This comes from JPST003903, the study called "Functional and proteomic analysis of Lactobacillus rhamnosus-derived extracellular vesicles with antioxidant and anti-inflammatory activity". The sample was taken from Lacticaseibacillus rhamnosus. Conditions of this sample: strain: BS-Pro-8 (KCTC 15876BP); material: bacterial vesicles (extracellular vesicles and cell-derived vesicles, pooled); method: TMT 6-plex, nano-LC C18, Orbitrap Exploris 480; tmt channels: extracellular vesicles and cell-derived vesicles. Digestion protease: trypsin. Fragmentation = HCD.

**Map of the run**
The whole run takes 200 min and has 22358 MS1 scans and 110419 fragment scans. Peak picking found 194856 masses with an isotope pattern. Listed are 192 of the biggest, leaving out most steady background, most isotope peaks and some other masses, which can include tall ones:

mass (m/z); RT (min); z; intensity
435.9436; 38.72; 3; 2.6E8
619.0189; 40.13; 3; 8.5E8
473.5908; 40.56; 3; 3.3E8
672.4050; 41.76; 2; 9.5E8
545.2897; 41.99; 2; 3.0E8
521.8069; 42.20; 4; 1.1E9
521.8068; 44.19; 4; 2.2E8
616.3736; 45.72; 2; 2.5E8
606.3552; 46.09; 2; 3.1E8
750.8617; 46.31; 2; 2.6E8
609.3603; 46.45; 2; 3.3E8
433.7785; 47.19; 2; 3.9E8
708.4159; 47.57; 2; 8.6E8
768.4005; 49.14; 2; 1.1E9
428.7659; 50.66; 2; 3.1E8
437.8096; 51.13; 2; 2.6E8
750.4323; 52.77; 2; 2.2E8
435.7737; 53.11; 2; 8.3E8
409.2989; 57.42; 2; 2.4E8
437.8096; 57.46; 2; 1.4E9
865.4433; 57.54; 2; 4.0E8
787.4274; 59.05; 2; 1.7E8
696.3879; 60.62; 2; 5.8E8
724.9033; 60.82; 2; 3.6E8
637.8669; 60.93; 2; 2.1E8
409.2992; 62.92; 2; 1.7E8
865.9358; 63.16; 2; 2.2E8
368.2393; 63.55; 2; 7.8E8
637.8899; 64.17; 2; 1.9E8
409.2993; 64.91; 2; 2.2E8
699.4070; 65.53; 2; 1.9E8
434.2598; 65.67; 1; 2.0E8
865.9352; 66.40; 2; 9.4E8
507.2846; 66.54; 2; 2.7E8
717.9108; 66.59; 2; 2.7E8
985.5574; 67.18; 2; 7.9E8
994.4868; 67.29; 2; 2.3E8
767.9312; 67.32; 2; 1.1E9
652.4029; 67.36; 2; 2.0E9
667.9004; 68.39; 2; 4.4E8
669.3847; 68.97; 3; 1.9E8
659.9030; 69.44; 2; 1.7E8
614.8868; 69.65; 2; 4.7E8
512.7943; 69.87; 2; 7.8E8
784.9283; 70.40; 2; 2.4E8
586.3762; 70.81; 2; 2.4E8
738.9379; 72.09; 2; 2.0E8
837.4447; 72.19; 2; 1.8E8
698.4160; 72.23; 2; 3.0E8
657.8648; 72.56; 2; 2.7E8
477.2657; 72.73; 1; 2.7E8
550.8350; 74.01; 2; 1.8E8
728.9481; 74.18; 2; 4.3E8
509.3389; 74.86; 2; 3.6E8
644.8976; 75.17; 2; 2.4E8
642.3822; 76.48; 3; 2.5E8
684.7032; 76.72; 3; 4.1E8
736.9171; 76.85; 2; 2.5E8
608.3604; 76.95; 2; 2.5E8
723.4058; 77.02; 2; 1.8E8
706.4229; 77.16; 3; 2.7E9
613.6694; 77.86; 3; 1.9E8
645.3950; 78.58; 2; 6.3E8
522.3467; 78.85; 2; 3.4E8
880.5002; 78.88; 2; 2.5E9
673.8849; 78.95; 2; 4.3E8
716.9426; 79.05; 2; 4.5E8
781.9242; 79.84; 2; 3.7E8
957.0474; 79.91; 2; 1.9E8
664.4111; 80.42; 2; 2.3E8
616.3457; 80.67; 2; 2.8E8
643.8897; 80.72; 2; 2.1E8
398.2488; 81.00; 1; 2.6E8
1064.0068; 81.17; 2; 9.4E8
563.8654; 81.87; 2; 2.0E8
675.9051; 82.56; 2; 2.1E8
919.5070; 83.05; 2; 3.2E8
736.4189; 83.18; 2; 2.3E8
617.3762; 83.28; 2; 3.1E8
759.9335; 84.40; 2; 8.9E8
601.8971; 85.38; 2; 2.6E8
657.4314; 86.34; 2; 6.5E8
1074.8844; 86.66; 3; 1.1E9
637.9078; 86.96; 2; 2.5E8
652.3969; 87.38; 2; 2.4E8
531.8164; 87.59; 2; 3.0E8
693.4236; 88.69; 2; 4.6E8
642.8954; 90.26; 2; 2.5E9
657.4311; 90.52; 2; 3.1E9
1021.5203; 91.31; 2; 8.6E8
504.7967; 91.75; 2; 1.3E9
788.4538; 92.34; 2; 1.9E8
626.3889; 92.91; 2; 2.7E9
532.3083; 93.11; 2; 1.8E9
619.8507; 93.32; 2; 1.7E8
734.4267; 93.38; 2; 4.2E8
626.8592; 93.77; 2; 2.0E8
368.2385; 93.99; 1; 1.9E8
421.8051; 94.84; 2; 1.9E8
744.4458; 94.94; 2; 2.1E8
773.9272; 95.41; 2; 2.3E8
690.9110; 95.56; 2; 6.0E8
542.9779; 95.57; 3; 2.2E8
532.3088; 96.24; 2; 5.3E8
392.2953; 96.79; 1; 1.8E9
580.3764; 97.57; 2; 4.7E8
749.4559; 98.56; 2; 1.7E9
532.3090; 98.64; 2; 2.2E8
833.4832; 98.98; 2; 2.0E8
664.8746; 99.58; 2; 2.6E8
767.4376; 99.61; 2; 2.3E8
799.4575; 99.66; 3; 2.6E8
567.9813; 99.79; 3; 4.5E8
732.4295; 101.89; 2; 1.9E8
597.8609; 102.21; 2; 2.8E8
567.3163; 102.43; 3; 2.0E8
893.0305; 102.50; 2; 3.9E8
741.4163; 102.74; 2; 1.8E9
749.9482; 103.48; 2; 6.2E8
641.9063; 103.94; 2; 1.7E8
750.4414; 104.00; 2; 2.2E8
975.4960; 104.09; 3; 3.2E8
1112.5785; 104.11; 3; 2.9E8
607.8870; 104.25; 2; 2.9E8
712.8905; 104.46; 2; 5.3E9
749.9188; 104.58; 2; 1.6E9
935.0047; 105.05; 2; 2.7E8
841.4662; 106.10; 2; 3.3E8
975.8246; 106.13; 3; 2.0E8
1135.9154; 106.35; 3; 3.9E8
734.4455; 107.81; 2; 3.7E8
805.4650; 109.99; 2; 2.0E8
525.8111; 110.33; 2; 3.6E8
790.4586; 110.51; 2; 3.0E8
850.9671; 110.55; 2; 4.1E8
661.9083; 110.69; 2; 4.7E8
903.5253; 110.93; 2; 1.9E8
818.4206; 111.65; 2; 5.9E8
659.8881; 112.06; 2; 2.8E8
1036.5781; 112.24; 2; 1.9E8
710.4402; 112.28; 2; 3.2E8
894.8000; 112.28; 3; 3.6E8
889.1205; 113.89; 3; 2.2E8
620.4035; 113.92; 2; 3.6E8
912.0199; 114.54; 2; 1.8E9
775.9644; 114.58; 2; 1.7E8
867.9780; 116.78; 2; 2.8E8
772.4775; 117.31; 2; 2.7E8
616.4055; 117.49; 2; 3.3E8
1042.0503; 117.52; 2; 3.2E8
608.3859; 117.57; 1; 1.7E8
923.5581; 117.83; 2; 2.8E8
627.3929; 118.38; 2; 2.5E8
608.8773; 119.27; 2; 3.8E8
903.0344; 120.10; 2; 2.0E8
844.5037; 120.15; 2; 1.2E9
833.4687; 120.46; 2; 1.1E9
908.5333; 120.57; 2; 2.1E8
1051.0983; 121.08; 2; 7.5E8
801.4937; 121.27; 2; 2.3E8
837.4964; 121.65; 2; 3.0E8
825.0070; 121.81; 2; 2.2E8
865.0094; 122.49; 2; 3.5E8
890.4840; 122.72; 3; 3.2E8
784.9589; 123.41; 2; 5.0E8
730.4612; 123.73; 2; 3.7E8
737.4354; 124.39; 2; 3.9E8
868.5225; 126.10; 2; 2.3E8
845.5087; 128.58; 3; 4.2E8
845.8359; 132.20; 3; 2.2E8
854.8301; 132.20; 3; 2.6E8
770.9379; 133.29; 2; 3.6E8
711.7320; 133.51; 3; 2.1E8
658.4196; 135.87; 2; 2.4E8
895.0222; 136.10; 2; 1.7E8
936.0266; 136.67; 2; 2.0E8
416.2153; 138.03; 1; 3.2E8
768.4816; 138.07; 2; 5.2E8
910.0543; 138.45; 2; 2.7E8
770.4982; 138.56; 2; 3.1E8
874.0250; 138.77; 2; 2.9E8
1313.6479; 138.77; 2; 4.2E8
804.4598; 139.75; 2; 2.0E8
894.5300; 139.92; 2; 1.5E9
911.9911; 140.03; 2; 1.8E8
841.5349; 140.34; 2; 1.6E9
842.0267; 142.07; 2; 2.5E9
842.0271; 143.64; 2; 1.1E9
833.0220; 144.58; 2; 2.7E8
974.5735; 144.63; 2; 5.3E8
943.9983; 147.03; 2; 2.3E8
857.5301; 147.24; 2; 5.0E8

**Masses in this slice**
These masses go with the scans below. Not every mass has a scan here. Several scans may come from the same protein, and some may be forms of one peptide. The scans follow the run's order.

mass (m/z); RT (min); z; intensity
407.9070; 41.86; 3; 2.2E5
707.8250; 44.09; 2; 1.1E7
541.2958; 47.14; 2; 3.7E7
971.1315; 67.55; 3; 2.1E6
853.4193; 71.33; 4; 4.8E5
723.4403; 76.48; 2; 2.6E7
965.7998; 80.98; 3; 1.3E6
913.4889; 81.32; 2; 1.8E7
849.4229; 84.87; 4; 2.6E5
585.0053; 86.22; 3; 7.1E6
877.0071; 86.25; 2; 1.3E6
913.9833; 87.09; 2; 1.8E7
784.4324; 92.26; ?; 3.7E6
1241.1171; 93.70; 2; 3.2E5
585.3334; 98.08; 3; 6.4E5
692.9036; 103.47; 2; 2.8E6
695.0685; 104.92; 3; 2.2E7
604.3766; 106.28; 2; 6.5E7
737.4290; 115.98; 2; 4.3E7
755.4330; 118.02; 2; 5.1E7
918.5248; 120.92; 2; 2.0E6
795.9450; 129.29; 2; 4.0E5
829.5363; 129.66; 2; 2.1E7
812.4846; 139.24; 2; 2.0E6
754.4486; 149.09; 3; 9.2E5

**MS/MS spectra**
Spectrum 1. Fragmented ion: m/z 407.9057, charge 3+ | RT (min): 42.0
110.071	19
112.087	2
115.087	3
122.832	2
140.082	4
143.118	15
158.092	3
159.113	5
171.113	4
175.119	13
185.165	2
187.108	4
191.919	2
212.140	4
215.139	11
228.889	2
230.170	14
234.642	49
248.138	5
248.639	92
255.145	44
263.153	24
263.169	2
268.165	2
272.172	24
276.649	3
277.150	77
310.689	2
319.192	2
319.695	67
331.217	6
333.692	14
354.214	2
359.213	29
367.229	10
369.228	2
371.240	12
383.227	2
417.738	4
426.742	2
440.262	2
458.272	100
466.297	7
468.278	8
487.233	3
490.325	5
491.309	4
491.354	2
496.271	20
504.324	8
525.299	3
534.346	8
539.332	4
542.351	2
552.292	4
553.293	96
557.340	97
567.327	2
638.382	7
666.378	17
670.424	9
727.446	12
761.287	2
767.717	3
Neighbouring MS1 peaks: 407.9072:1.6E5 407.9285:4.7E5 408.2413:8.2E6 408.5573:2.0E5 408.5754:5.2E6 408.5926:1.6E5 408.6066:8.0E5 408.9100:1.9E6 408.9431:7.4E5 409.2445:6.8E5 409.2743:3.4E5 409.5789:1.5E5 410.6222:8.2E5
What each peak is:
  175.119 y1
  272.172 y2
  371.240 y3
  458.272 y4
  557.340 y5
  331.217 b1
  158.092 y1-NH3
  255.145 y2-NH3
  354.214 y3-NH3
  440.262 y4-H2O
  539.332 y5-H2O
  383.227 internal-VSVP
  112.087 imm(R-NH3)
  230.170 cleaved tag
Possible identities:
  (+229.16)-TTTMVSVPR as its M+1 isotope, probability 90%
From: Wzr (wzr, Q58YZ7)

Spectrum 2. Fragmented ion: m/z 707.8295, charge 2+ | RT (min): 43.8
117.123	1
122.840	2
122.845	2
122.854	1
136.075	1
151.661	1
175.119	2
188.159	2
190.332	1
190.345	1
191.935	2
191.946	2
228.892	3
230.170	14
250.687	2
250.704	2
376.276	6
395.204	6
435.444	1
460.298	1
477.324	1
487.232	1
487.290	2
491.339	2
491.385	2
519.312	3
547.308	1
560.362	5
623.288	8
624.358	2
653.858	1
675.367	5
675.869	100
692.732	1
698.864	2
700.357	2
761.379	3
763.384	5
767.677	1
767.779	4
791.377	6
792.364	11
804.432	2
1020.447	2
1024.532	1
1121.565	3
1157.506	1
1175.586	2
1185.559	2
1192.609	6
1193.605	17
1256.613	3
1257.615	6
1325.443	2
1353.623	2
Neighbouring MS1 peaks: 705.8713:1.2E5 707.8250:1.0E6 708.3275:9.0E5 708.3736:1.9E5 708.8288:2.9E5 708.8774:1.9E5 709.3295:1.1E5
What each peak is:
  175.119 y1
  395.204 y3
  792.364 y7
  623.288 b3
  1020.447 b7
  136.075 imm(Y)
  230.170 cleaved tag
Possible identities:
  (+229.16)-YDDPQGDYGR, probability 90%
From: Wzr (wzr, Q58YZ7)

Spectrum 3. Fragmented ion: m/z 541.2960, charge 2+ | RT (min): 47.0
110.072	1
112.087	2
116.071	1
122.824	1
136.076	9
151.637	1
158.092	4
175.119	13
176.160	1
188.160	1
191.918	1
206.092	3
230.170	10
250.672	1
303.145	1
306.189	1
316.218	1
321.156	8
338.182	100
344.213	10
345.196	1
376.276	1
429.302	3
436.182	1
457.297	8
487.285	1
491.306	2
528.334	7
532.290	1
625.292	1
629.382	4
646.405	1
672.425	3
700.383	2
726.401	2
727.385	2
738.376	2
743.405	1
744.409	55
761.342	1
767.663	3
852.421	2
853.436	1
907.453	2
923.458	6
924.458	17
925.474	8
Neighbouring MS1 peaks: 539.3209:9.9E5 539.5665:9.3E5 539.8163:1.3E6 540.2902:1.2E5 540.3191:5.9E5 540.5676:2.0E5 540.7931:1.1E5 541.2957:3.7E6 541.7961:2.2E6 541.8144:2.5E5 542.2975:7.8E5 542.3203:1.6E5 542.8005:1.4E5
What each peak is:
  175.119 y1
  338.182 y2
  625.292 y5
  738.376 y6
  344.213 b1
  457.297 b2
  528.334 b3
  629.382 b4
  744.409 b5
  158.092 y1-NH3
  321.156 y2-NH3
  436.182 y3-NH3
  726.401 b5-H2O
  727.385 b5-NH3
  316.218 a1
  429.302 a2
  532.290 p-H2O 2+
  112.087 imm(R-NH3)
  136.076 imm(Y)
  230.170 cleaved tag
Possible identities:
  (+229.16)-NLATDYR, probability 80%
From: Wzr (wzr, Q58YZ7), if the peptide is right

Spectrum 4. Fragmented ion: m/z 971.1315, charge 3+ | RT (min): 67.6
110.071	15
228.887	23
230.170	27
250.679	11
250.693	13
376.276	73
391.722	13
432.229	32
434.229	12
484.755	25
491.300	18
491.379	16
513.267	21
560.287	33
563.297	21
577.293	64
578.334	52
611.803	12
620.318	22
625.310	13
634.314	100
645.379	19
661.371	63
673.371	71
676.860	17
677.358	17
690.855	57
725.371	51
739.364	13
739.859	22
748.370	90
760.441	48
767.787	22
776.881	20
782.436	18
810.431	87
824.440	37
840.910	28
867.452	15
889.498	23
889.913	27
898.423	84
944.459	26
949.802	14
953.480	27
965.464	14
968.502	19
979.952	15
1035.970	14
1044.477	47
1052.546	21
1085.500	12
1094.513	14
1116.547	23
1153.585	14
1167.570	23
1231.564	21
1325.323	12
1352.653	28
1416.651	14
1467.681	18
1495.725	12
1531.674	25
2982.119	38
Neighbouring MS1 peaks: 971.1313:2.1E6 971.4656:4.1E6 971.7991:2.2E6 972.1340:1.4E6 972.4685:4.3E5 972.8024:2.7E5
What each peak is:
  376.276 y1
  491.300 y2
  578.334 y3
  725.371 y4
  824.440 y5
  953.480 y6
  1116.547 y7
  1231.564 y8
  1416.651 y10
  1531.674 y11
  432.229 b2
  560.287 b3
  673.371 b4
  810.431 b5
  867.452 b6
  434.229 b6 2+
  968.502 b7
  484.755 b7 2+
  513.267 b8 2+
  1153.585 b9
  577.293 b9 2+
  634.314 b10 2+
  690.855 b11 2+
  1495.725 b12
  748.370 b12 2+
  776.881 b13 2+
  840.910 b14 2+
  898.423 b15 2+
  979.952 b16 2+
  1044.477 b17 2+
  661.371 y4-CH4SO
  760.441 y5-CH4SO
  1052.546 y7-CH4SO
  1167.570 y8-CH4SO
  1352.653 y10-CH4SO
  1467.681 y11-CH4SO
  625.310 b10-H2O 2+
  739.364 b12-H2O 2+
  739.859 b12-NH3 2+
  889.913 b15-NH3 2+
  1035.970 b17-NH3 2+
  1085.500 b18-NH3 2+
  645.379 a4
  782.436 a5
  949.802 p-CH4SO 3+
  110.071 imm(H)
  230.170 cleaved tag
Possible identities:
  (+229.16)-SDQLHGTGQNIDGQDYEVM(+15.99)SDK(+229.16), probability 99%
From: Wzr (wzr, Q58YZ7)

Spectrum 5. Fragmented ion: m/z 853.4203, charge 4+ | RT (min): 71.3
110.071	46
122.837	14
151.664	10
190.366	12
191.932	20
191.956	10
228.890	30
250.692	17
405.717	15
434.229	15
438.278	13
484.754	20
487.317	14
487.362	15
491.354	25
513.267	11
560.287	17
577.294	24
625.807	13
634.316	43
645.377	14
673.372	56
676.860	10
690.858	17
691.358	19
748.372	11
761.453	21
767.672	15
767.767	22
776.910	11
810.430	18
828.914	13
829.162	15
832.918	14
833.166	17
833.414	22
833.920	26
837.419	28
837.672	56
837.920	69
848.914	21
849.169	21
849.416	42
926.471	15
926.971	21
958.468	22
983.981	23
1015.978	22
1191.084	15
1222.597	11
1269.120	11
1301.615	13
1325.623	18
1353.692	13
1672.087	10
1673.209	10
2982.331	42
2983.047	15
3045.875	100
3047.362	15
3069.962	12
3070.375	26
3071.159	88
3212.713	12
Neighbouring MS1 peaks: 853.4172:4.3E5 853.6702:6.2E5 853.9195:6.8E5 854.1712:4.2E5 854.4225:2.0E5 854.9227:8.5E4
Relative to scan 4, this peptide measures about 499.28 Da heavier. Recurring here: that scan's b5, b6 2+, b7 2+, b8 2+, b9 2+, b10 2+, b11 2+ and b12 2+.
What each peak is:
  438.278 y5 2+
  958.468 y14 2+
  1015.978 y15 2+
  560.287 b3
  673.372 b4
  810.430 b5
  405.717 b5 2+
  434.229 b6 2+
  484.754 b7 2+
  513.267 b8 2+
  577.294 b9 2+
  634.316 b10 2+
  690.858 b11 2+
  748.372 b12 2+
  926.471 y14-CH4SO 2+
  983.981 y15-CH4SO 2+
  625.807 b10-NH3 2+
  645.377 a4
  837.419 p-CH4SO 4+
  848.914 p-H2O 4+
  849.169 p-NH3 4+
  110.071 imm(H)
  691.358 b11 2+ M+1
  837.672 p-CH4SO 4+ M+1
  837.920 p-CH4SO 4+ M+2
  849.416 p-NH3 4+ M+1
  926.971 y14-CH4SO 2+ M+1
Possible identities:
  (+229.16)-SDQLHGTGQNIDGQDYEVM(+15.99)SDK(+229.16)ELTR, probability 90%
From: Wzr (wzr, Q58YZ7)

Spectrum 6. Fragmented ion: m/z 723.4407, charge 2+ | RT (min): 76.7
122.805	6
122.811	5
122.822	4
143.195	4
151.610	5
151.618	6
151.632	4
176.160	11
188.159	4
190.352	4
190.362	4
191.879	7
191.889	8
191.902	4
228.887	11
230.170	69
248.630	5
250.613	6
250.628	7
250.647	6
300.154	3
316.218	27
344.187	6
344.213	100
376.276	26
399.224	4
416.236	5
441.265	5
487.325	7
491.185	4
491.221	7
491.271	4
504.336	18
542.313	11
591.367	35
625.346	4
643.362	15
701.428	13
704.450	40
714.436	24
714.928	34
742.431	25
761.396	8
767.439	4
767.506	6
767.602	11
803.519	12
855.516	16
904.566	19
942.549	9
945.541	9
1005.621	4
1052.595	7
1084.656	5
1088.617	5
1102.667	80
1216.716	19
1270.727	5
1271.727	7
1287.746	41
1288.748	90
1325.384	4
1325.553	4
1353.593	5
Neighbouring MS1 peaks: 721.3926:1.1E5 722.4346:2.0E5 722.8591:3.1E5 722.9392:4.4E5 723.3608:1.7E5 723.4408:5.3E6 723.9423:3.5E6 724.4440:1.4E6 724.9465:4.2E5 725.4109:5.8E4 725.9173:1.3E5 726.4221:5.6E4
What each peak is:
  376.276 y1
  504.336 y2
  591.367 y3
  704.450 y4
  803.519 y5
  904.566 y6
  1005.621 y7
  1102.667 y8
  344.213 b1
  441.265 b2
  542.313 b3
  643.362 b4
  742.431 b5
  855.516 b6
  942.549 b7
  1084.656 y8-H2O
  625.346 b4-H2O
  1052.595 b8-H2O
  316.218 a1
  714.436 p-H2O 2+
  714.928 p-NH3 2+
  300.154 internal-PTT
  399.224 internal-PTTV
  230.170 cleaved tag
Possible identities:
  (+229.16)-NPTTVLSQK(+229.16), probability 99%
From: Wzr (wzr, Q58YZ7)

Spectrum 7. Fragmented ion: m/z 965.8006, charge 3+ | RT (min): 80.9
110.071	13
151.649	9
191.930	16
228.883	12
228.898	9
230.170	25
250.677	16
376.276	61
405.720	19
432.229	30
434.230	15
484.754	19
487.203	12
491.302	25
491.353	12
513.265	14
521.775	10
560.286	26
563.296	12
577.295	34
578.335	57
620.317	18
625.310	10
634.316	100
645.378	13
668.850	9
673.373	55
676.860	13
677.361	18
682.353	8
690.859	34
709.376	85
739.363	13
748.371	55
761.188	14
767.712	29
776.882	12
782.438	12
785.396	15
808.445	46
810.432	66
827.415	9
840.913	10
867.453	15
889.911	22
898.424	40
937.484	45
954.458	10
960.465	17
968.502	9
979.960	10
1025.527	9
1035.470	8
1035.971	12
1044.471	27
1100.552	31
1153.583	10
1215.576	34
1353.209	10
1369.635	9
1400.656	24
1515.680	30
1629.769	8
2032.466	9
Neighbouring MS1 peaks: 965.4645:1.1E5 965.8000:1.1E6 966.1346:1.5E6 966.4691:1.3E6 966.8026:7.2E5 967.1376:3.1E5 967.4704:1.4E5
Against scan 4, the neutral mass is about 15.99 Da lighter. Shared peaks include scan 4's b13 2+, b14 2+, b15 2+, b16 2+, b17 2+, y1, y2 and y3. Moved by the same mass: that scan's y4 to 709.376, y5 to 808.445, y6 to 937.484, y7 to 1100.552, y8 to 1215.576.
What each peak is:
  376.276 y1
  491.302 y2
  578.335 y3
  709.376 y4
  808.445 y5
  937.484 y6
  1100.552 y7
  1215.576 y8
  1400.656 y10
  1515.680 y11
  432.229 b2
  560.286 b3
  673.373 b4
  810.432 b5
  405.720 b5 2+
  867.453 b6
  434.230 b6 2+
  968.502 b7
  484.754 b7 2+
  1025.527 b8
  513.265 b8 2+
  1153.583 b9
  577.295 b9 2+
  634.316 b10 2+
  690.859 b11 2+
  748.371 b12 2+
  776.882 b13 2+
  840.913 b14 2+
  898.424 b15 2+
  979.960 b16 2+
  1044.471 b17 2+
  625.310 b10-H2O 2+
  739.363 b12-H2O 2+
  889.911 b15-NH3 2+
  1035.470 b17-H2O 2+
  1035.971 b17-NH3 2+
  645.378 a4
  782.438 a5
  110.071 imm(H)
  230.170 cleaved tag
Possible identities:
  (+229.16)-SDQLHGTGQNIDGQDYEVMSDK(+229.16), probability 99%
From: Wzr (wzr, Q58YZ7)

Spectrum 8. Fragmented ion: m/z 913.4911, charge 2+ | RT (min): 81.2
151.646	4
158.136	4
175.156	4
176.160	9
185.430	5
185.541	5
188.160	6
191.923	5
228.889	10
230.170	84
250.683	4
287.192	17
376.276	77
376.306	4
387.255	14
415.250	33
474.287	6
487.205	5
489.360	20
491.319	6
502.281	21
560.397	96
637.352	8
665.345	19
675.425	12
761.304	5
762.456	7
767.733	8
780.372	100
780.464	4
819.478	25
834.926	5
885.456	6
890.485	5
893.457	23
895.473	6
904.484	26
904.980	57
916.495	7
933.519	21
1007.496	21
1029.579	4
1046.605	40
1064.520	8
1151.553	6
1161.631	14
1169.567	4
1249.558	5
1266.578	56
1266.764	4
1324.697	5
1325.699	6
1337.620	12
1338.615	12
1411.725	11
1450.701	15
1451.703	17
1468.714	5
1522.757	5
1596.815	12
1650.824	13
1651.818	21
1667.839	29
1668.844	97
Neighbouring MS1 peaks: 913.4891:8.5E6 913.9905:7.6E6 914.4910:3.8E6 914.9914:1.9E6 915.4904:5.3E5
What each peak is:
  376.276 y1
  489.360 y2
  560.397 y3
  675.425 y4
  762.456 y5
  819.478 y6
  933.519 y7
  1046.605 y8
  1161.631 y9
  1324.697 y10
  1411.725 y11
  287.192 b1
  415.250 b2
  502.281 b3
  665.345 b4
  780.372 b5
  893.457 b6
  1007.496 b7
  1064.520 b8
  1151.553 b9
  1266.578 b10
  1337.620 b11
  1450.701 b12
  916.495 y7-NH3
  1029.579 y8-NH3
  1522.757 y12-NH3
  1249.558 b10-NH3
  387.255 a2
  474.287 a3
  637.352 a4
  904.484 p-H2O 2+
  904.980 p-NH3 2+
  230.170 cleaved tag
  1325.699 y10 M+1
  1338.615 b11 M+1
  1451.703 b12 M+1
Possible identities:
  (+229.16)-GQSYDLNGSDALK(+229.16), probability 99%
From: Wzr (wzr, Q58YZ7)

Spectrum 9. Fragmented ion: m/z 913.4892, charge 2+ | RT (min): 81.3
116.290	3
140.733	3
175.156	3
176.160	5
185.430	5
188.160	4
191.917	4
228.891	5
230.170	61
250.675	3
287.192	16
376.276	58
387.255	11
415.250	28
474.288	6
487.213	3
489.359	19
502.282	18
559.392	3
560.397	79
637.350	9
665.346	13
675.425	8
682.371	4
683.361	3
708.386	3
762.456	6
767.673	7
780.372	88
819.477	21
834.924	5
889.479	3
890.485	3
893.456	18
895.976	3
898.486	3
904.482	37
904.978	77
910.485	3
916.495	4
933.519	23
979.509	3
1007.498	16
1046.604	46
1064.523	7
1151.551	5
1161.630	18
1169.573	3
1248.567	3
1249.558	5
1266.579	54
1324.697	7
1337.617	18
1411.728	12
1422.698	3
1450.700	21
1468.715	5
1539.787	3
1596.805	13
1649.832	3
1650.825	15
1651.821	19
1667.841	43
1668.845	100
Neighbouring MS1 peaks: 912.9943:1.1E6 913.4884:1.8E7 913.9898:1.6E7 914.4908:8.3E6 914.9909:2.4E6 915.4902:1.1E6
Same precursor as scan 8 and at about the same time. The peaks in common include scan 8's y4, y5, y6, y7, y8, y9, y10 and y11.
What each peak is:
  376.276 y1
  489.359 y2
  560.397 y3
  675.425 y4
  762.456 y5
  819.477 y6
  933.519 y7
  1046.604 y8
  1161.630 y9
  1324.697 y10
  1411.728 y11
  1539.787 y12
  287.192 b1
  415.250 b2
  502.282 b3
  665.346 b4
  780.372 b5
  893.456 b6
  1007.498 b7
  1064.523 b8
  1151.551 b9
  1266.579 b10
  1337.617 b11
  1450.700 b12
  916.495 y7-NH3
  1248.567 b10-H2O
  1249.558 b10-NH3
  387.255 a2
  474.288 a3
  637.350 a4
  979.509 a7
  1422.698 a12
  904.482 p-H2O 2+
  904.978 p-NH3 2+
  230.170 cleaved tag
Possible identities:
  (+229.16)-GQSYDLNGSDALK(+229.16), probability 99%
From: Wzr (wzr, Q58YZ7)

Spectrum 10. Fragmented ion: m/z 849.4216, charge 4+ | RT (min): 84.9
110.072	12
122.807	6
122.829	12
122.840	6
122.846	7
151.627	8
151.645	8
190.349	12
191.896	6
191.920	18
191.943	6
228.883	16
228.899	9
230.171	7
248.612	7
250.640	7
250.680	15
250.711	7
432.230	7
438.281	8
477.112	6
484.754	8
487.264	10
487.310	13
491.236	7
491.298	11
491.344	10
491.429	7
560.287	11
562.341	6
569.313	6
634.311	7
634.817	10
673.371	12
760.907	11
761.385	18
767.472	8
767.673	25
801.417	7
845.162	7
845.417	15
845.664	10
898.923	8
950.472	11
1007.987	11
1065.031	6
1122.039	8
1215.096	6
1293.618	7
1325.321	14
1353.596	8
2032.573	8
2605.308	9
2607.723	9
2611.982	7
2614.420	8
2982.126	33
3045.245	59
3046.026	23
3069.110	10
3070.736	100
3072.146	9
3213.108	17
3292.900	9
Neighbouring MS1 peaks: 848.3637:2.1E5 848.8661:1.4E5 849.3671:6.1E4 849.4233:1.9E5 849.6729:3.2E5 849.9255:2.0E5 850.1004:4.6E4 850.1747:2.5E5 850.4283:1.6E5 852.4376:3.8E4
Compared with scan 5, this peptide measures about 15.99 Da lighter. Recurring here: that scan's b3, b4, b7 2+, b10 2+ and y5 2+. Shifted by that mass, divided by the ion's charge: scan 5's y14 2+ to 950.472, y15 2+ to 1007.987.
What each peak is:
  438.281 y5 2+
  950.472 y14 2+
  1007.987 y15 2+
  432.230 b2
  560.287 b3
  673.371 b4
  484.754 b7 2+
  634.311 b10 2+
  845.162 p-NH3 4+
  110.072 imm(H)
  230.171 cleaved tag
  634.817 b10 2+ M+1
  845.417 p-NH3 4+ M+1
  845.664 p-NH3 4+ M+2
Possible identities:
  (+229.16)-SDQLHGTGQNIDGQDYEVMSDK(+229.16)ELTR, probability 90%
From: Wzr (wzr, Q58YZ7)

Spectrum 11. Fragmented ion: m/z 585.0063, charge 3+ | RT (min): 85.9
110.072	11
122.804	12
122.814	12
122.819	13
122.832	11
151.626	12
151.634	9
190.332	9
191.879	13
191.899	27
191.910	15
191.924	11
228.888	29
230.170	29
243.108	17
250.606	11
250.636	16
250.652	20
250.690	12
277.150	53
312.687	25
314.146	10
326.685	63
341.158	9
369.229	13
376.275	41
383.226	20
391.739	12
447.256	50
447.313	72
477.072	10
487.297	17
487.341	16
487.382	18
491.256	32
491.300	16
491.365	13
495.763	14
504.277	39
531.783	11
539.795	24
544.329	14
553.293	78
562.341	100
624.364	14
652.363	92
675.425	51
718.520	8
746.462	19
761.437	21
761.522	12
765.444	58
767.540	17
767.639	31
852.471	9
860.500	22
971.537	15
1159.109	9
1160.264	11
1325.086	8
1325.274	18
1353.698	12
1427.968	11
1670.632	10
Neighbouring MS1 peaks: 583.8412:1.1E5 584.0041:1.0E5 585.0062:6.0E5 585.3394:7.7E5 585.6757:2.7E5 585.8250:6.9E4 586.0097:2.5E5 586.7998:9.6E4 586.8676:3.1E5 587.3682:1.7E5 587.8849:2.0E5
What each peak is:
  376.275 y1
  447.313 y2
  562.341 y3
  675.425 y4
  746.462 y5
  860.500 y6
  553.293 b3
  277.150 b3 2+
  652.363 b4
  326.685 b4 2+
  765.444 b5
  383.226 b5 2+
  447.256 b6 2+
  504.277 b7 2+
  539.795 b8 2+
  544.329 y3-H2O
  971.537 y7-NH3
  495.763 b7-NH3 2+
  624.364 a4
  243.108 internal-QN
  314.146 internal-QNA
  110.072 imm(H)
  230.170 cleaved tag
Possible identities:
  (+229.16)-AHDVIQNALDAK(+229.16), probability 99%
From: Wzr (wzr, Q58YZ7)

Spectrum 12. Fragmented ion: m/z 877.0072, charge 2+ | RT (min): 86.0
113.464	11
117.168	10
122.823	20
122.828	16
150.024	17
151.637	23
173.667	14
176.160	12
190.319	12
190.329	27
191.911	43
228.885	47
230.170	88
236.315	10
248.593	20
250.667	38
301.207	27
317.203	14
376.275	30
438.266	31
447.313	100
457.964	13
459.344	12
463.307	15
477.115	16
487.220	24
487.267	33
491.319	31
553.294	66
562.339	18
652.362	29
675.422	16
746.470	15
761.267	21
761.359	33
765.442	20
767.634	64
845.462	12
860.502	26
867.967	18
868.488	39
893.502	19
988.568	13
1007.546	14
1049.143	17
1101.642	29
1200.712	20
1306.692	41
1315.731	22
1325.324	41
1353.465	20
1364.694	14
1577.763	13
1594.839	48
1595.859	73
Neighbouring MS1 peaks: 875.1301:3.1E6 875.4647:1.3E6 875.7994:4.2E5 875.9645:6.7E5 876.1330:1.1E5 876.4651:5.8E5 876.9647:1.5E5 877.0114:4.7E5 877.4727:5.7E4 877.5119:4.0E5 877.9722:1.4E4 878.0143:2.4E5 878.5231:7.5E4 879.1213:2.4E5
The same neutral mass as scan 11, in a different charge state and at about the same time. Recurring here: that scan's b3, b4, b5, y1, y2, y3, y4 and y6.
What each peak is:
  376.275 y1
  447.313 y2
  562.339 y3
  675.422 y4
  860.502 y6
  988.568 y7
  1101.642 y8
  1200.712 y9
  1315.731 y10
  301.207 b1
  438.266 b2
  553.294 b3
  652.362 b4
  765.442 b5
  893.502 b6
  1007.546 b7
  1306.692 b10
  868.488 p-NH3 2+
  230.170 cleaved tag
Possible identities:
  (+229.16)-AHDVIQNALDAK(+229.16), probability 99%
From: Wzr (wzr, Q58YZ7)

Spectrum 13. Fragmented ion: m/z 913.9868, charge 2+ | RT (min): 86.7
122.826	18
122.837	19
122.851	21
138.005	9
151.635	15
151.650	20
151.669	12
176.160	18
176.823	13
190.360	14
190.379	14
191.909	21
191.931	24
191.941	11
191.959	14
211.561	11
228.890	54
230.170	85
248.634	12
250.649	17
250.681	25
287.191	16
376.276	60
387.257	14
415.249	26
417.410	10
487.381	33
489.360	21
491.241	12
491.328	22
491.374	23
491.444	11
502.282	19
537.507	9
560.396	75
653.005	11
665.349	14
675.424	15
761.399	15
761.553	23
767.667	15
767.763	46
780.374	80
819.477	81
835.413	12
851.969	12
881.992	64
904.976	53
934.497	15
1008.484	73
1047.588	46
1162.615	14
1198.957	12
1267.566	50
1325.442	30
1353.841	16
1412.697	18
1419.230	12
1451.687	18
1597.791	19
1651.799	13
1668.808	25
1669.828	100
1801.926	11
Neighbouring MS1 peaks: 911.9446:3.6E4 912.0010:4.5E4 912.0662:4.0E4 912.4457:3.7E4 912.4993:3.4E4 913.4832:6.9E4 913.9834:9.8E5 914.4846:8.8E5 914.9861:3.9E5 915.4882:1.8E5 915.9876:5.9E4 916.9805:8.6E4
Relative to scan 8, the neutral mass is about 0.99 Da heavier. The peaks in common include that scan's b3, b4, b5, y1, y2, y3, y4 and y6. Moved by the same mass: that scan's b7 to 1008.484, b10 to 1267.566, b12 to 1451.687, y7 to 934.497, y8 to 1047.588.
What each peak is:
  376.276 y1
  489.360 y2
  560.396 y3
  675.424 y4
  819.477 y6
  934.497 y7
  1047.588 y8
  1162.615 y9
  287.191 b1
  415.249 b2
  502.282 b3
  665.349 b4
  780.374 b5
  1008.484 b7
  1267.566 b10
  1451.687 b12
  387.257 a2
  904.976 p-H2O 2+
  230.170 cleaved tag
Possible identities:
  (+229.16)-GQSYDLN(+0.98)GSDALK(+229.16), probability 99%
From: Wzr (wzr, Q58YZ7)

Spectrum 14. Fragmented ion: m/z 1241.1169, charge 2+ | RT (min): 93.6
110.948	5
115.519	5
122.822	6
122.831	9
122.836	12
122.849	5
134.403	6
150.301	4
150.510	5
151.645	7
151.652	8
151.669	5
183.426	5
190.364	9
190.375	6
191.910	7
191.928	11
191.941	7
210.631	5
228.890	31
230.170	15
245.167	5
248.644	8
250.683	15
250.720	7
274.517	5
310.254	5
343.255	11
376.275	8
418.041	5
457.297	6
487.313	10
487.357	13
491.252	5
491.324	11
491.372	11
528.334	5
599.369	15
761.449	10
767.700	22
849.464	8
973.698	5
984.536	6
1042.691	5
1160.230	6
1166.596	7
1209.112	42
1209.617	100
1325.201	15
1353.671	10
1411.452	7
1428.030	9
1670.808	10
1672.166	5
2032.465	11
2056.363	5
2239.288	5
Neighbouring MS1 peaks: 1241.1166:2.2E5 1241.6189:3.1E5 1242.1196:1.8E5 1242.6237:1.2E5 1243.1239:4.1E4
What each peak is:
  376.275 y1
  343.255 b1
  457.297 b2
  528.334 b3
  599.369 b4
  849.464 b6
  1209.112 p-CH4SO 2+
  230.170 cleaved tag
  1209.617 p-CH4SO 2+ M+1
Possible identities:
  (+229.16)-INAAYSYGSSDTAM(+15.99)EAVEK(+229.16), probability 90%
From: Wzr (wzr, Q58YZ7)

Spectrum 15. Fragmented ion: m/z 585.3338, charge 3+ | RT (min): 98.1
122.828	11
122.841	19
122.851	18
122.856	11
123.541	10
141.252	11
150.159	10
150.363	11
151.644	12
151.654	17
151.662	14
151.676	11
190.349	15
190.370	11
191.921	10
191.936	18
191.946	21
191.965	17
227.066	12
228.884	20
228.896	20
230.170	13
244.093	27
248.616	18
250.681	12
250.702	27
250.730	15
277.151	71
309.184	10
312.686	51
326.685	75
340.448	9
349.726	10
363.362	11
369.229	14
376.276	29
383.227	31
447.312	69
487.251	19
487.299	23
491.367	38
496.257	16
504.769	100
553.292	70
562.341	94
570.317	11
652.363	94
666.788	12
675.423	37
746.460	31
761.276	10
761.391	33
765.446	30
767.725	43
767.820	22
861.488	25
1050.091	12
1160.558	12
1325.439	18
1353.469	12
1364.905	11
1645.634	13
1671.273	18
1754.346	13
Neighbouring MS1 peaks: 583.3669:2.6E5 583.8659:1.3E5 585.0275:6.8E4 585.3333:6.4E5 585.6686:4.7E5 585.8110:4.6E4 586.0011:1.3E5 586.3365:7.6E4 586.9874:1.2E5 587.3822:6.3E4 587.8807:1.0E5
Compared with scan 12, this peptide measures about 0.98 Da heavier. Recurring here: scan 12's b3, b4, b5, y1, y2, y3 and y4. Moved by the same mass: scan 12's y6 to 861.488.
What each peak is:
  376.276 y1
  447.312 y2
  562.341 y3
  675.423 y4
  746.460 y5
  861.488 y6
  553.292 b3
  277.151 b3 2+
  652.363 b4
  326.685 b4 2+
  765.446 b5
  383.227 b5 2+
  504.769 b7 2+
  496.257 b7-NH3 2+
  244.093 internal-QN(+0.98)
  230.170 cleaved tag
Possible identities:
  (+229.16)-AHDVIQN(+0.98)ALDAK(+229.16), probability 90%
From: Wzr (wzr, Q58YZ7)

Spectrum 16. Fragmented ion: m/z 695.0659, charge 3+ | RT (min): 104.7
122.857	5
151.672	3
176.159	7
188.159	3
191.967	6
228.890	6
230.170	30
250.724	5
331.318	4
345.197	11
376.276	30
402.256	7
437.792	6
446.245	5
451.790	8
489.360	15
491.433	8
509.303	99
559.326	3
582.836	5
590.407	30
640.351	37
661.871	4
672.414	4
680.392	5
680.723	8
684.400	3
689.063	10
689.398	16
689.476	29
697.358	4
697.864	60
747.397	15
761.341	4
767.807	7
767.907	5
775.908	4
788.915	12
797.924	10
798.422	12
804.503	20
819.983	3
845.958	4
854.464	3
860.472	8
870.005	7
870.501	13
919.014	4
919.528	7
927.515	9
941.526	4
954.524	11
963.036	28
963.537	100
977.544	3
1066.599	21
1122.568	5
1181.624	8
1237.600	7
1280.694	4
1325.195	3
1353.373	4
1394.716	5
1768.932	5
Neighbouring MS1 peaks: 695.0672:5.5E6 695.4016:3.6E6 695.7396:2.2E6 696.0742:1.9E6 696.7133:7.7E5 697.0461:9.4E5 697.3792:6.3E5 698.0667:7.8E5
What each peak is:
  376.276 y1
  489.360 y2
  590.407 y3
  689.476 y4
  804.503 y5
  919.528 y6
  1066.599 y7
  1181.624 y8
  1280.694 y9
  870.005 y11 2+
  345.197 b1
  446.245 b2
  402.256 b3 2+
  451.790 b4 2+
  509.303 b5 2+
  582.836 b6 2+
  640.351 b7 2+
  1394.716 b8
  697.864 b8 2+
  747.397 b9 2+
  797.924 b10 2+
  854.464 b11 2+
  788.915 b10-H2O 2+
  845.958 b11-NH3 2+
  689.063 p-H2O 3+
  689.398 p-NH3 3+
  230.170 cleaved tag
  798.422 b10 2+ M+1
  870.501 y11 2+ M+1
Possible identities:
  (+229.16)-DTK(+229.16)VDFDDVTIK(+229.16), probability 99%
From: Wzr (wzr, Q58YZ7)

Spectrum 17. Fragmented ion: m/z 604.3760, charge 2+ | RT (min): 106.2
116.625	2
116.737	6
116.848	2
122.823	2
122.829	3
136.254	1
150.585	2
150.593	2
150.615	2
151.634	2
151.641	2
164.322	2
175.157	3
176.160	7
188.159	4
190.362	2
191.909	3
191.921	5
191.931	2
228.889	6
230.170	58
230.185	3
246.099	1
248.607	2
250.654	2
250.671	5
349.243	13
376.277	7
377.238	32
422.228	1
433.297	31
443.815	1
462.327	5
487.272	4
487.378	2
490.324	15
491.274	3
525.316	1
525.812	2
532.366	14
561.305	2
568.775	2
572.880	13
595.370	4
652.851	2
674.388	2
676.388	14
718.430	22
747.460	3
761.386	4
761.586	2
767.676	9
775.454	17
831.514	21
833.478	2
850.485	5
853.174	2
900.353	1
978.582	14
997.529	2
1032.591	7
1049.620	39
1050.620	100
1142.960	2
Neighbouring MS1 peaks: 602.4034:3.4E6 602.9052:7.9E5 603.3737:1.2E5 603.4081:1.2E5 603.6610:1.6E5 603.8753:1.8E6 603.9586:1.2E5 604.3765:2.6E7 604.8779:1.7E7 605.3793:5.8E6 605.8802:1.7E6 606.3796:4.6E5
What each peak is:
  376.277 y1
  433.297 y2
  532.366 y3
  718.430 y5
  831.514 y6
  377.238 b1
  490.324 b2
  676.388 b4
  775.454 b5
  349.243 a1
  462.327 a2
  747.460 a5
  595.370 p-H2O 2+
  230.170 cleaved tag
Possible identities:
  (+229.16)-FLDAVGK(+229.16), probability 98%
From: Wzr (wzr, Q58YZ7)

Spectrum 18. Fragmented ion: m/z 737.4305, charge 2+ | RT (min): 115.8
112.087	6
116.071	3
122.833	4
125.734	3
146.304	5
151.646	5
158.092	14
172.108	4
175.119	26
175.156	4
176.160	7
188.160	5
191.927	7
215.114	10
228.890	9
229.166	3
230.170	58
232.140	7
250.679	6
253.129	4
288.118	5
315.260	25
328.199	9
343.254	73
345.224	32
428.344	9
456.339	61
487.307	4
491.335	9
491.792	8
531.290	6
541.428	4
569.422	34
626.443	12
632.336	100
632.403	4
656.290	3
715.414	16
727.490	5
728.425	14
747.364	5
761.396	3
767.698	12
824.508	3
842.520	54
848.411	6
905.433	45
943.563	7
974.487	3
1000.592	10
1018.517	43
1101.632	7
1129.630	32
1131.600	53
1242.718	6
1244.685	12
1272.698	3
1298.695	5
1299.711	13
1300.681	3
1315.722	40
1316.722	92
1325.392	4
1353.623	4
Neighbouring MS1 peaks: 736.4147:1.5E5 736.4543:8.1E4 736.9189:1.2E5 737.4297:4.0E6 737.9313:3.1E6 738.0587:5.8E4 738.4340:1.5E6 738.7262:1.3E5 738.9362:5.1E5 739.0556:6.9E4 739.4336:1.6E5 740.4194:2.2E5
What each peak is:
  175.119 y1
  232.140 y2
  345.224 y3
  531.290 y5
  632.336 y6
  747.364 y7
  848.411 y8
  905.433 y9
  1018.517 y10
  1131.600 y11
  343.254 b1
  456.339 b2
  569.422 b3
  626.443 b4
  727.490 b5
  842.520 b6
  943.563 b7
  1000.592 b8
  1129.630 b9
  1242.718 b10
  158.092 y1-NH3
  215.114 y2-NH3
  328.199 y3-NH3
  824.508 b6-H2O
  315.260 a1
  428.344 a2
  541.428 a3
  1101.632 a9
  728.425 p-H2O 2+
  288.118 internal-TGE
  112.087 imm(R-NH3)
  230.170 cleaved tag
Possible identities:
  (+229.16)-LLLGTDTGELGR, probability 99%
From: Wzr (wzr, Q58YZ7)

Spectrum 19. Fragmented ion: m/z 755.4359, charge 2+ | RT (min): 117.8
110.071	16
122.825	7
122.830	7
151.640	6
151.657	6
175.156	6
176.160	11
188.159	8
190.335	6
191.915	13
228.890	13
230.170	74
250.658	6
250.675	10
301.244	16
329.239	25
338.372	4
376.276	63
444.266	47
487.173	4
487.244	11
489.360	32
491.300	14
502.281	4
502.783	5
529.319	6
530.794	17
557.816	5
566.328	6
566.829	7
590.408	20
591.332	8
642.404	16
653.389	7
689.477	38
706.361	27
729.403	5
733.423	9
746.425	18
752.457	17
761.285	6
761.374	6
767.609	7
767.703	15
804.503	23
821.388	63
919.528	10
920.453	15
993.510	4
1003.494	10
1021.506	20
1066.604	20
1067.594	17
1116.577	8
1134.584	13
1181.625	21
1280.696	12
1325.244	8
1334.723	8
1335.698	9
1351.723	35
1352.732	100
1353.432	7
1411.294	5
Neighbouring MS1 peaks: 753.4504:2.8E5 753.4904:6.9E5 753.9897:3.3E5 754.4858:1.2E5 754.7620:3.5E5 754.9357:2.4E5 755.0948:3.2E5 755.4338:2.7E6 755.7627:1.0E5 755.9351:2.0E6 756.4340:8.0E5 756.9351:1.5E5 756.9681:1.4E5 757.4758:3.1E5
Compared with scan 16, this peptide measures about 573.32 Da lighter. Recurring here: scan 16's y1, y2, y3, y4, y5, y6, y7 and y8. Shifted by that mass: scan 16's b8 to 821.388 (b5 here).
What each peak is:
  376.276 y1
  489.360 y2
  590.408 y3
  689.477 y4
  804.503 y5
  919.528 y6
  1066.604 y7
  1181.625 y8
  329.239 b1
  444.266 b2
  591.332 b3
  706.361 b4
  821.388 b5
  920.453 b6
  1021.506 b7
  1134.584 b8
  1003.494 b7-H2O
  1116.577 b8-H2O
  301.244 a1
  993.510 a7
  746.425 p-H2O 2+
  230.170 cleaved tag
Possible identities:
  (+229.16)-VDFDDVTIK(+229.16), probability 99%
From: Wzr (wzr, Q58YZ7)

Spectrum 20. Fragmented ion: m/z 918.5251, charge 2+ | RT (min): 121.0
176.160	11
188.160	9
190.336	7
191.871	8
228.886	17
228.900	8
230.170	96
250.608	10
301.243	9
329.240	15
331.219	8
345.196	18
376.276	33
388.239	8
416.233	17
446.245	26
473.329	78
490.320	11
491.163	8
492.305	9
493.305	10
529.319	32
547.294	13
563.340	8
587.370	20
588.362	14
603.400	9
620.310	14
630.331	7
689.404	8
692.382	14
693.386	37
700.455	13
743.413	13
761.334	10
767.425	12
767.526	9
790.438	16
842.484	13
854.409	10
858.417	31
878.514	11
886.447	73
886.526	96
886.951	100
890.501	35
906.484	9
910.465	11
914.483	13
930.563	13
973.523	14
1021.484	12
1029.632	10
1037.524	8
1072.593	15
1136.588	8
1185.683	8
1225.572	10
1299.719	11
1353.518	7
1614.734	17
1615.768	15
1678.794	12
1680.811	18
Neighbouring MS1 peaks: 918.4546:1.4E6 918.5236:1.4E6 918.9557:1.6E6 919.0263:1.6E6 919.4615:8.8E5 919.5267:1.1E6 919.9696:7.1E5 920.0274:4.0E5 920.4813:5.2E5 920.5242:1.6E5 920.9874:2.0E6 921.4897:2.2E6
What each peak is:
  376.276 y1
  473.329 y2
  587.370 y3
  700.455 y4
  930.563 y6
  1029.632 y7
  331.219 b1
  446.245 b2
  547.294 b3
  906.484 b6
  1037.524 b7
  1136.588 b8
  630.331 b4-CH4SO
  743.413 b5-CH4SO
  842.484 b6-CH4SO
  973.523 b7-CH4SO
  1072.593 b8-CH4SO
  1185.683 b9-CH4SO
  1299.719 b10-CH4SO
  886.526 p-CH4SO 2+
  230.170 cleaved tag
Possible identities:
  (+229.16)-TDTM(+15.99)IVMVLNPK(+229.16), probability 99%
From: Wzr (wzr, Q58YZ7)

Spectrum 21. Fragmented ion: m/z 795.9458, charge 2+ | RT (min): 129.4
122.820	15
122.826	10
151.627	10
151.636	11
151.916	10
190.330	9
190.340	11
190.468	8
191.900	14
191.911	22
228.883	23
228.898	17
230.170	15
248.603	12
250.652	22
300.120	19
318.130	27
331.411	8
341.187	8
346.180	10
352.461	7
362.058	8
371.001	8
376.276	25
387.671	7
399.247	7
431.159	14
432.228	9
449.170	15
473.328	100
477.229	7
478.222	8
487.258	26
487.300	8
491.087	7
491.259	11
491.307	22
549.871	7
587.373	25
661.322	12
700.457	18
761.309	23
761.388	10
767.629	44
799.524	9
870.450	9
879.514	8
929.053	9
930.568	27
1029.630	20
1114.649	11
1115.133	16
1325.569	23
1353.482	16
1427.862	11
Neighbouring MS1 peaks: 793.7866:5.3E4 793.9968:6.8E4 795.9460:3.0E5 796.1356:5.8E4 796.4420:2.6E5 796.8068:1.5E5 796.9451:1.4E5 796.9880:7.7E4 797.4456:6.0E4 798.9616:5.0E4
Relative to scan 20, this peptide measures about 245.16 Da lighter. Shared peaks include scan 20's y1, y2, y3, y4, y6 and y7. Shifted by that mass: scan 20's b6 to 661.322.
What each peak is:
  376.276 y1
  473.328 y2
  587.373 y3
  700.457 y4
  799.524 y5
  930.568 y6
  1029.630 y7
  318.130 b3
  449.170 b4
  661.322 b6
  300.120 b3-H2O
  431.159 b4-H2O
  346.180 internal-TMI
  230.170 cleaved tag
Possible identities:
  TDTMIVMVLNPK(+229.16), probability 99%
From: Wzr (wzr, Q58YZ7)

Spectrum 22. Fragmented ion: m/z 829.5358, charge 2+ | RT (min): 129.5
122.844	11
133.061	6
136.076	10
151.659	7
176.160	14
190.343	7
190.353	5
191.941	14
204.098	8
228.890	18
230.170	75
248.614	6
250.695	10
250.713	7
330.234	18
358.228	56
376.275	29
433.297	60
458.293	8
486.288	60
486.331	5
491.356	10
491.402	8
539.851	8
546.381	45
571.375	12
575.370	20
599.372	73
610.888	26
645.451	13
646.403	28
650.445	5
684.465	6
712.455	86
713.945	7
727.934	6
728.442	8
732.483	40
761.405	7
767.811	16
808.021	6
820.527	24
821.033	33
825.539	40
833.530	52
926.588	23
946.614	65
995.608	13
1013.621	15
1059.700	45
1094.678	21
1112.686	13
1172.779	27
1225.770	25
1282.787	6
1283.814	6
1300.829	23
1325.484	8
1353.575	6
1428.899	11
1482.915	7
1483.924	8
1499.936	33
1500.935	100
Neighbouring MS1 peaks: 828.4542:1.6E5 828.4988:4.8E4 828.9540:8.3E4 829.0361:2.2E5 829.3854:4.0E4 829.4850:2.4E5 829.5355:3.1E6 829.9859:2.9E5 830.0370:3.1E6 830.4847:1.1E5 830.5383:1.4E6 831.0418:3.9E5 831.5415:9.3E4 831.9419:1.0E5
What each peak is:
  376.275 y1
  433.297 y2
  546.381 y3
  645.451 y4
  732.483 y5
  833.530 y6
  946.614 y7
  1059.700 y8
  1172.779 y9
  1300.829 y10
  358.228 b1
  486.288 b2
  599.372 b3
  712.455 b4
  825.539 b5
  926.588 b6
  1013.621 b7
  1112.686 b8
  1225.770 b9
  1282.787 b10
  1283.814 y10-NH3
  995.608 b7-H2O
  1094.678 b8-H2O
  330.234 a1
  458.293 a2
  571.375 a3
  684.465 a4
  820.527 p-H2O 2+
  230.170 cleaved tag
  821.033 p-H2O 2+ M+1
Possible identities:
  (+229.16)-QQLILTSVIGK(+229.16), probability 99%
From: Wzr (wzr, Q58YZ7)

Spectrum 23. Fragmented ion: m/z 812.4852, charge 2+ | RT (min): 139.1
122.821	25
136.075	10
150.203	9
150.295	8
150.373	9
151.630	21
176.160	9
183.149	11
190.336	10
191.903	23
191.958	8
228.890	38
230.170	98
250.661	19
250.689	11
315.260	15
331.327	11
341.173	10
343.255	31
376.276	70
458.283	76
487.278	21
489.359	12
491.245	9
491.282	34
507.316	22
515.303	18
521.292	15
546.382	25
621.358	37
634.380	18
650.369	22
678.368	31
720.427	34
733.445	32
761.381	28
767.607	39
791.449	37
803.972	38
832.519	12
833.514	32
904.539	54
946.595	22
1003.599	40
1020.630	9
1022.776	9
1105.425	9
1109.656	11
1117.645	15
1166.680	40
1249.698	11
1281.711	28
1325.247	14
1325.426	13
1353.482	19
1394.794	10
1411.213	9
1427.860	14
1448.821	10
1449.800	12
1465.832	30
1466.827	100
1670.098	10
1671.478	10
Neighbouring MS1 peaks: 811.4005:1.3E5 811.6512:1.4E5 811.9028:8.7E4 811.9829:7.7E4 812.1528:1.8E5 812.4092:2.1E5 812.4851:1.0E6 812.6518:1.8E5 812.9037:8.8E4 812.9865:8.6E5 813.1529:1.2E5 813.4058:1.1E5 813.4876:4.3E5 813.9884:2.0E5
What each peak is:
  376.276 y1
  507.316 y2
  621.358 y3
  720.427 y4
  833.514 y5
  946.595 y6
  1109.656 y7
  1166.680 y8
  1281.711 y9
  343.255 b1
  458.283 b2
  515.303 b3
  678.368 b4
  791.449 b5
  904.539 b6
  1003.599 b7
  1117.645 b8
  315.260 a1
  650.369 a4
  803.972 p-NH3 2+
  136.075 imm(Y)
  230.170 cleaved tag
Possible identities:
  (+229.16)-LDGYLLVNMK(+229.16), probability 99%
From: a variant or close relative of Wzr (wzr, Q58YZ7)

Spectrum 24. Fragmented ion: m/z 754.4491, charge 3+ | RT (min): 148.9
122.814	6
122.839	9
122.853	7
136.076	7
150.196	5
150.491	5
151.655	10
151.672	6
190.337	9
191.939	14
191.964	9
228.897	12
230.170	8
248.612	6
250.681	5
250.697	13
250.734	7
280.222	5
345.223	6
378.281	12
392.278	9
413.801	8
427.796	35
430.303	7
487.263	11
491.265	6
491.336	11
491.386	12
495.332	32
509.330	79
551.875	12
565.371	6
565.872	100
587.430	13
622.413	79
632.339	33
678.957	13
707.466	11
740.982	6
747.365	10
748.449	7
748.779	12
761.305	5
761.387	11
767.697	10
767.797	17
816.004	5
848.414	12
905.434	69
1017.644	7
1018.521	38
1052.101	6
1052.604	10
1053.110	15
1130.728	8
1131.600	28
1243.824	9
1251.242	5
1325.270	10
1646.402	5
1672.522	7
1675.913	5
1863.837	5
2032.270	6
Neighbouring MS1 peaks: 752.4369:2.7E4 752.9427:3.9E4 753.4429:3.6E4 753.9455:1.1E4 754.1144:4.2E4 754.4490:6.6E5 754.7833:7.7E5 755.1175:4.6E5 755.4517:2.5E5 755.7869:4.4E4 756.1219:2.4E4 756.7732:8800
Against scan 18, the neutral mass is about 787.48 Da heavier. Recurring here: scan 18's y3, y6, y7, y8, y9, y10 and y11. Moved by the same mass: scan 18's b1 to 1130.728 (b6 here), b2 to 1243.824 (b7 here).
What each peak is:
  345.223 y3
  632.339 y6
  747.365 y7
  848.414 y8
  905.434 y9
  1018.521 y10
  1131.600 y11
  587.430 b1
  392.278 b3 2+
  427.796 b4 2+
  1017.644 b5
  509.330 b5 2+
  1130.728 b6
  565.872 b6 2+
  1243.824 b7
  622.413 b7 2+
  678.957 b8 2+
  707.466 b9 2+
  748.449 p-H2O 3+
  748.779 p-NH3 3+
  136.076 imm(Y)
  230.170 cleaved tag
Possible identities:
  (+229.16)-K(+229.16)PVAYLLLGTDTGELGR, probability 99%
From: Wzr (wzr, Q58YZ7)

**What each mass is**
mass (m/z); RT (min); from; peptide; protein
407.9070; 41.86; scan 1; (+229.16)-TTTMVSVPR as its M+1 isotope; wzr
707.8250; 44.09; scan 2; (+229.16)-YDDPQGDYGR; wzr
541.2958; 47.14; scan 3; (+229.16)-NLATDYR (uncertain); wzr, if the peptide is right
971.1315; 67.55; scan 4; (+229.16)-SDQLHGTGQNIDGQDYEVM(+15.99)SDK(+229.16); wzr
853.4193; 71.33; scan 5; (+229.16)-SDQLHGTGQNIDGQDYEVM(+15.99)SDK(+229.16)ELTR; wzr
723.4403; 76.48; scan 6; (+229.16)-NPTTVLSQK(+229.16); wzr
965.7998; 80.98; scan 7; (+229.16)-SDQLHGTGQNIDGQDYEVMSDK(+229.16); wzr
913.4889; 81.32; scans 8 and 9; (+229.16)-GQSYDLNGSDALK(+229.16); wzr
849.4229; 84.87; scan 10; (+229.16)-SDQLHGTGQNIDGQDYEVMSDK(+229.16)ELTR; wzr
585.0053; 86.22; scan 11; (+229.16)-AHDVIQNALDAK(+229.16); wzr
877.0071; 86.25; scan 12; (+229.16)-AHDVIQNALDAK(+229.16); wzr
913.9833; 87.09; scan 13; (+229.16)-GQSYDLN(+0.98)GSDALK(+229.16); wzr
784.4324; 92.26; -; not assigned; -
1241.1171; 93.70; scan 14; (+229.16)-INAAYSYGSSDTAM(+15.99)EAVEK(+229.16); wzr
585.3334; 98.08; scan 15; (+229.16)-AHDVIQN(+0.98)ALDAK(+229.16); wzr
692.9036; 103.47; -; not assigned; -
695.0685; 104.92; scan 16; (+229.16)-DTK(+229.16)VDFDDVTIK(+229.16); wzr
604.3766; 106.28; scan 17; (+229.16)-FLDAVGK(+229.16); wzr
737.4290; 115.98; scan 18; (+229.16)-LLLGTDTGELGR; wzr
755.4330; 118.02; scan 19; (+229.16)-VDFDDVTIK(+229.16); wzr
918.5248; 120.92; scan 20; (+229.16)-TDTM(+15.99)IVMVLNPK(+229.16); wzr
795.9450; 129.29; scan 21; TDTMIVMVLNPK(+229.16); wzr
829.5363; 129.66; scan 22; (+229.16)-QQLILTSVIGK(+229.16); wzr
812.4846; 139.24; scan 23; (+229.16)-LDGYLLVNMK(+229.16); a variant or close relative of wzr
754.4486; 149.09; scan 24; (+229.16)-K(+229.16)PVAYLLLGTDTGELGR; wzr

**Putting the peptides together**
- Scans 1, 2, 4, 5, 6, 7, 8, 9, 10, 11, 12, 13, 14, 15, 16, 17, 18, 19, 20, 21, 22, 23 and 24: 16 peptides of Wzr (wzr, Q58YZ7) or of its close relatives. Scan 3 may belong here too.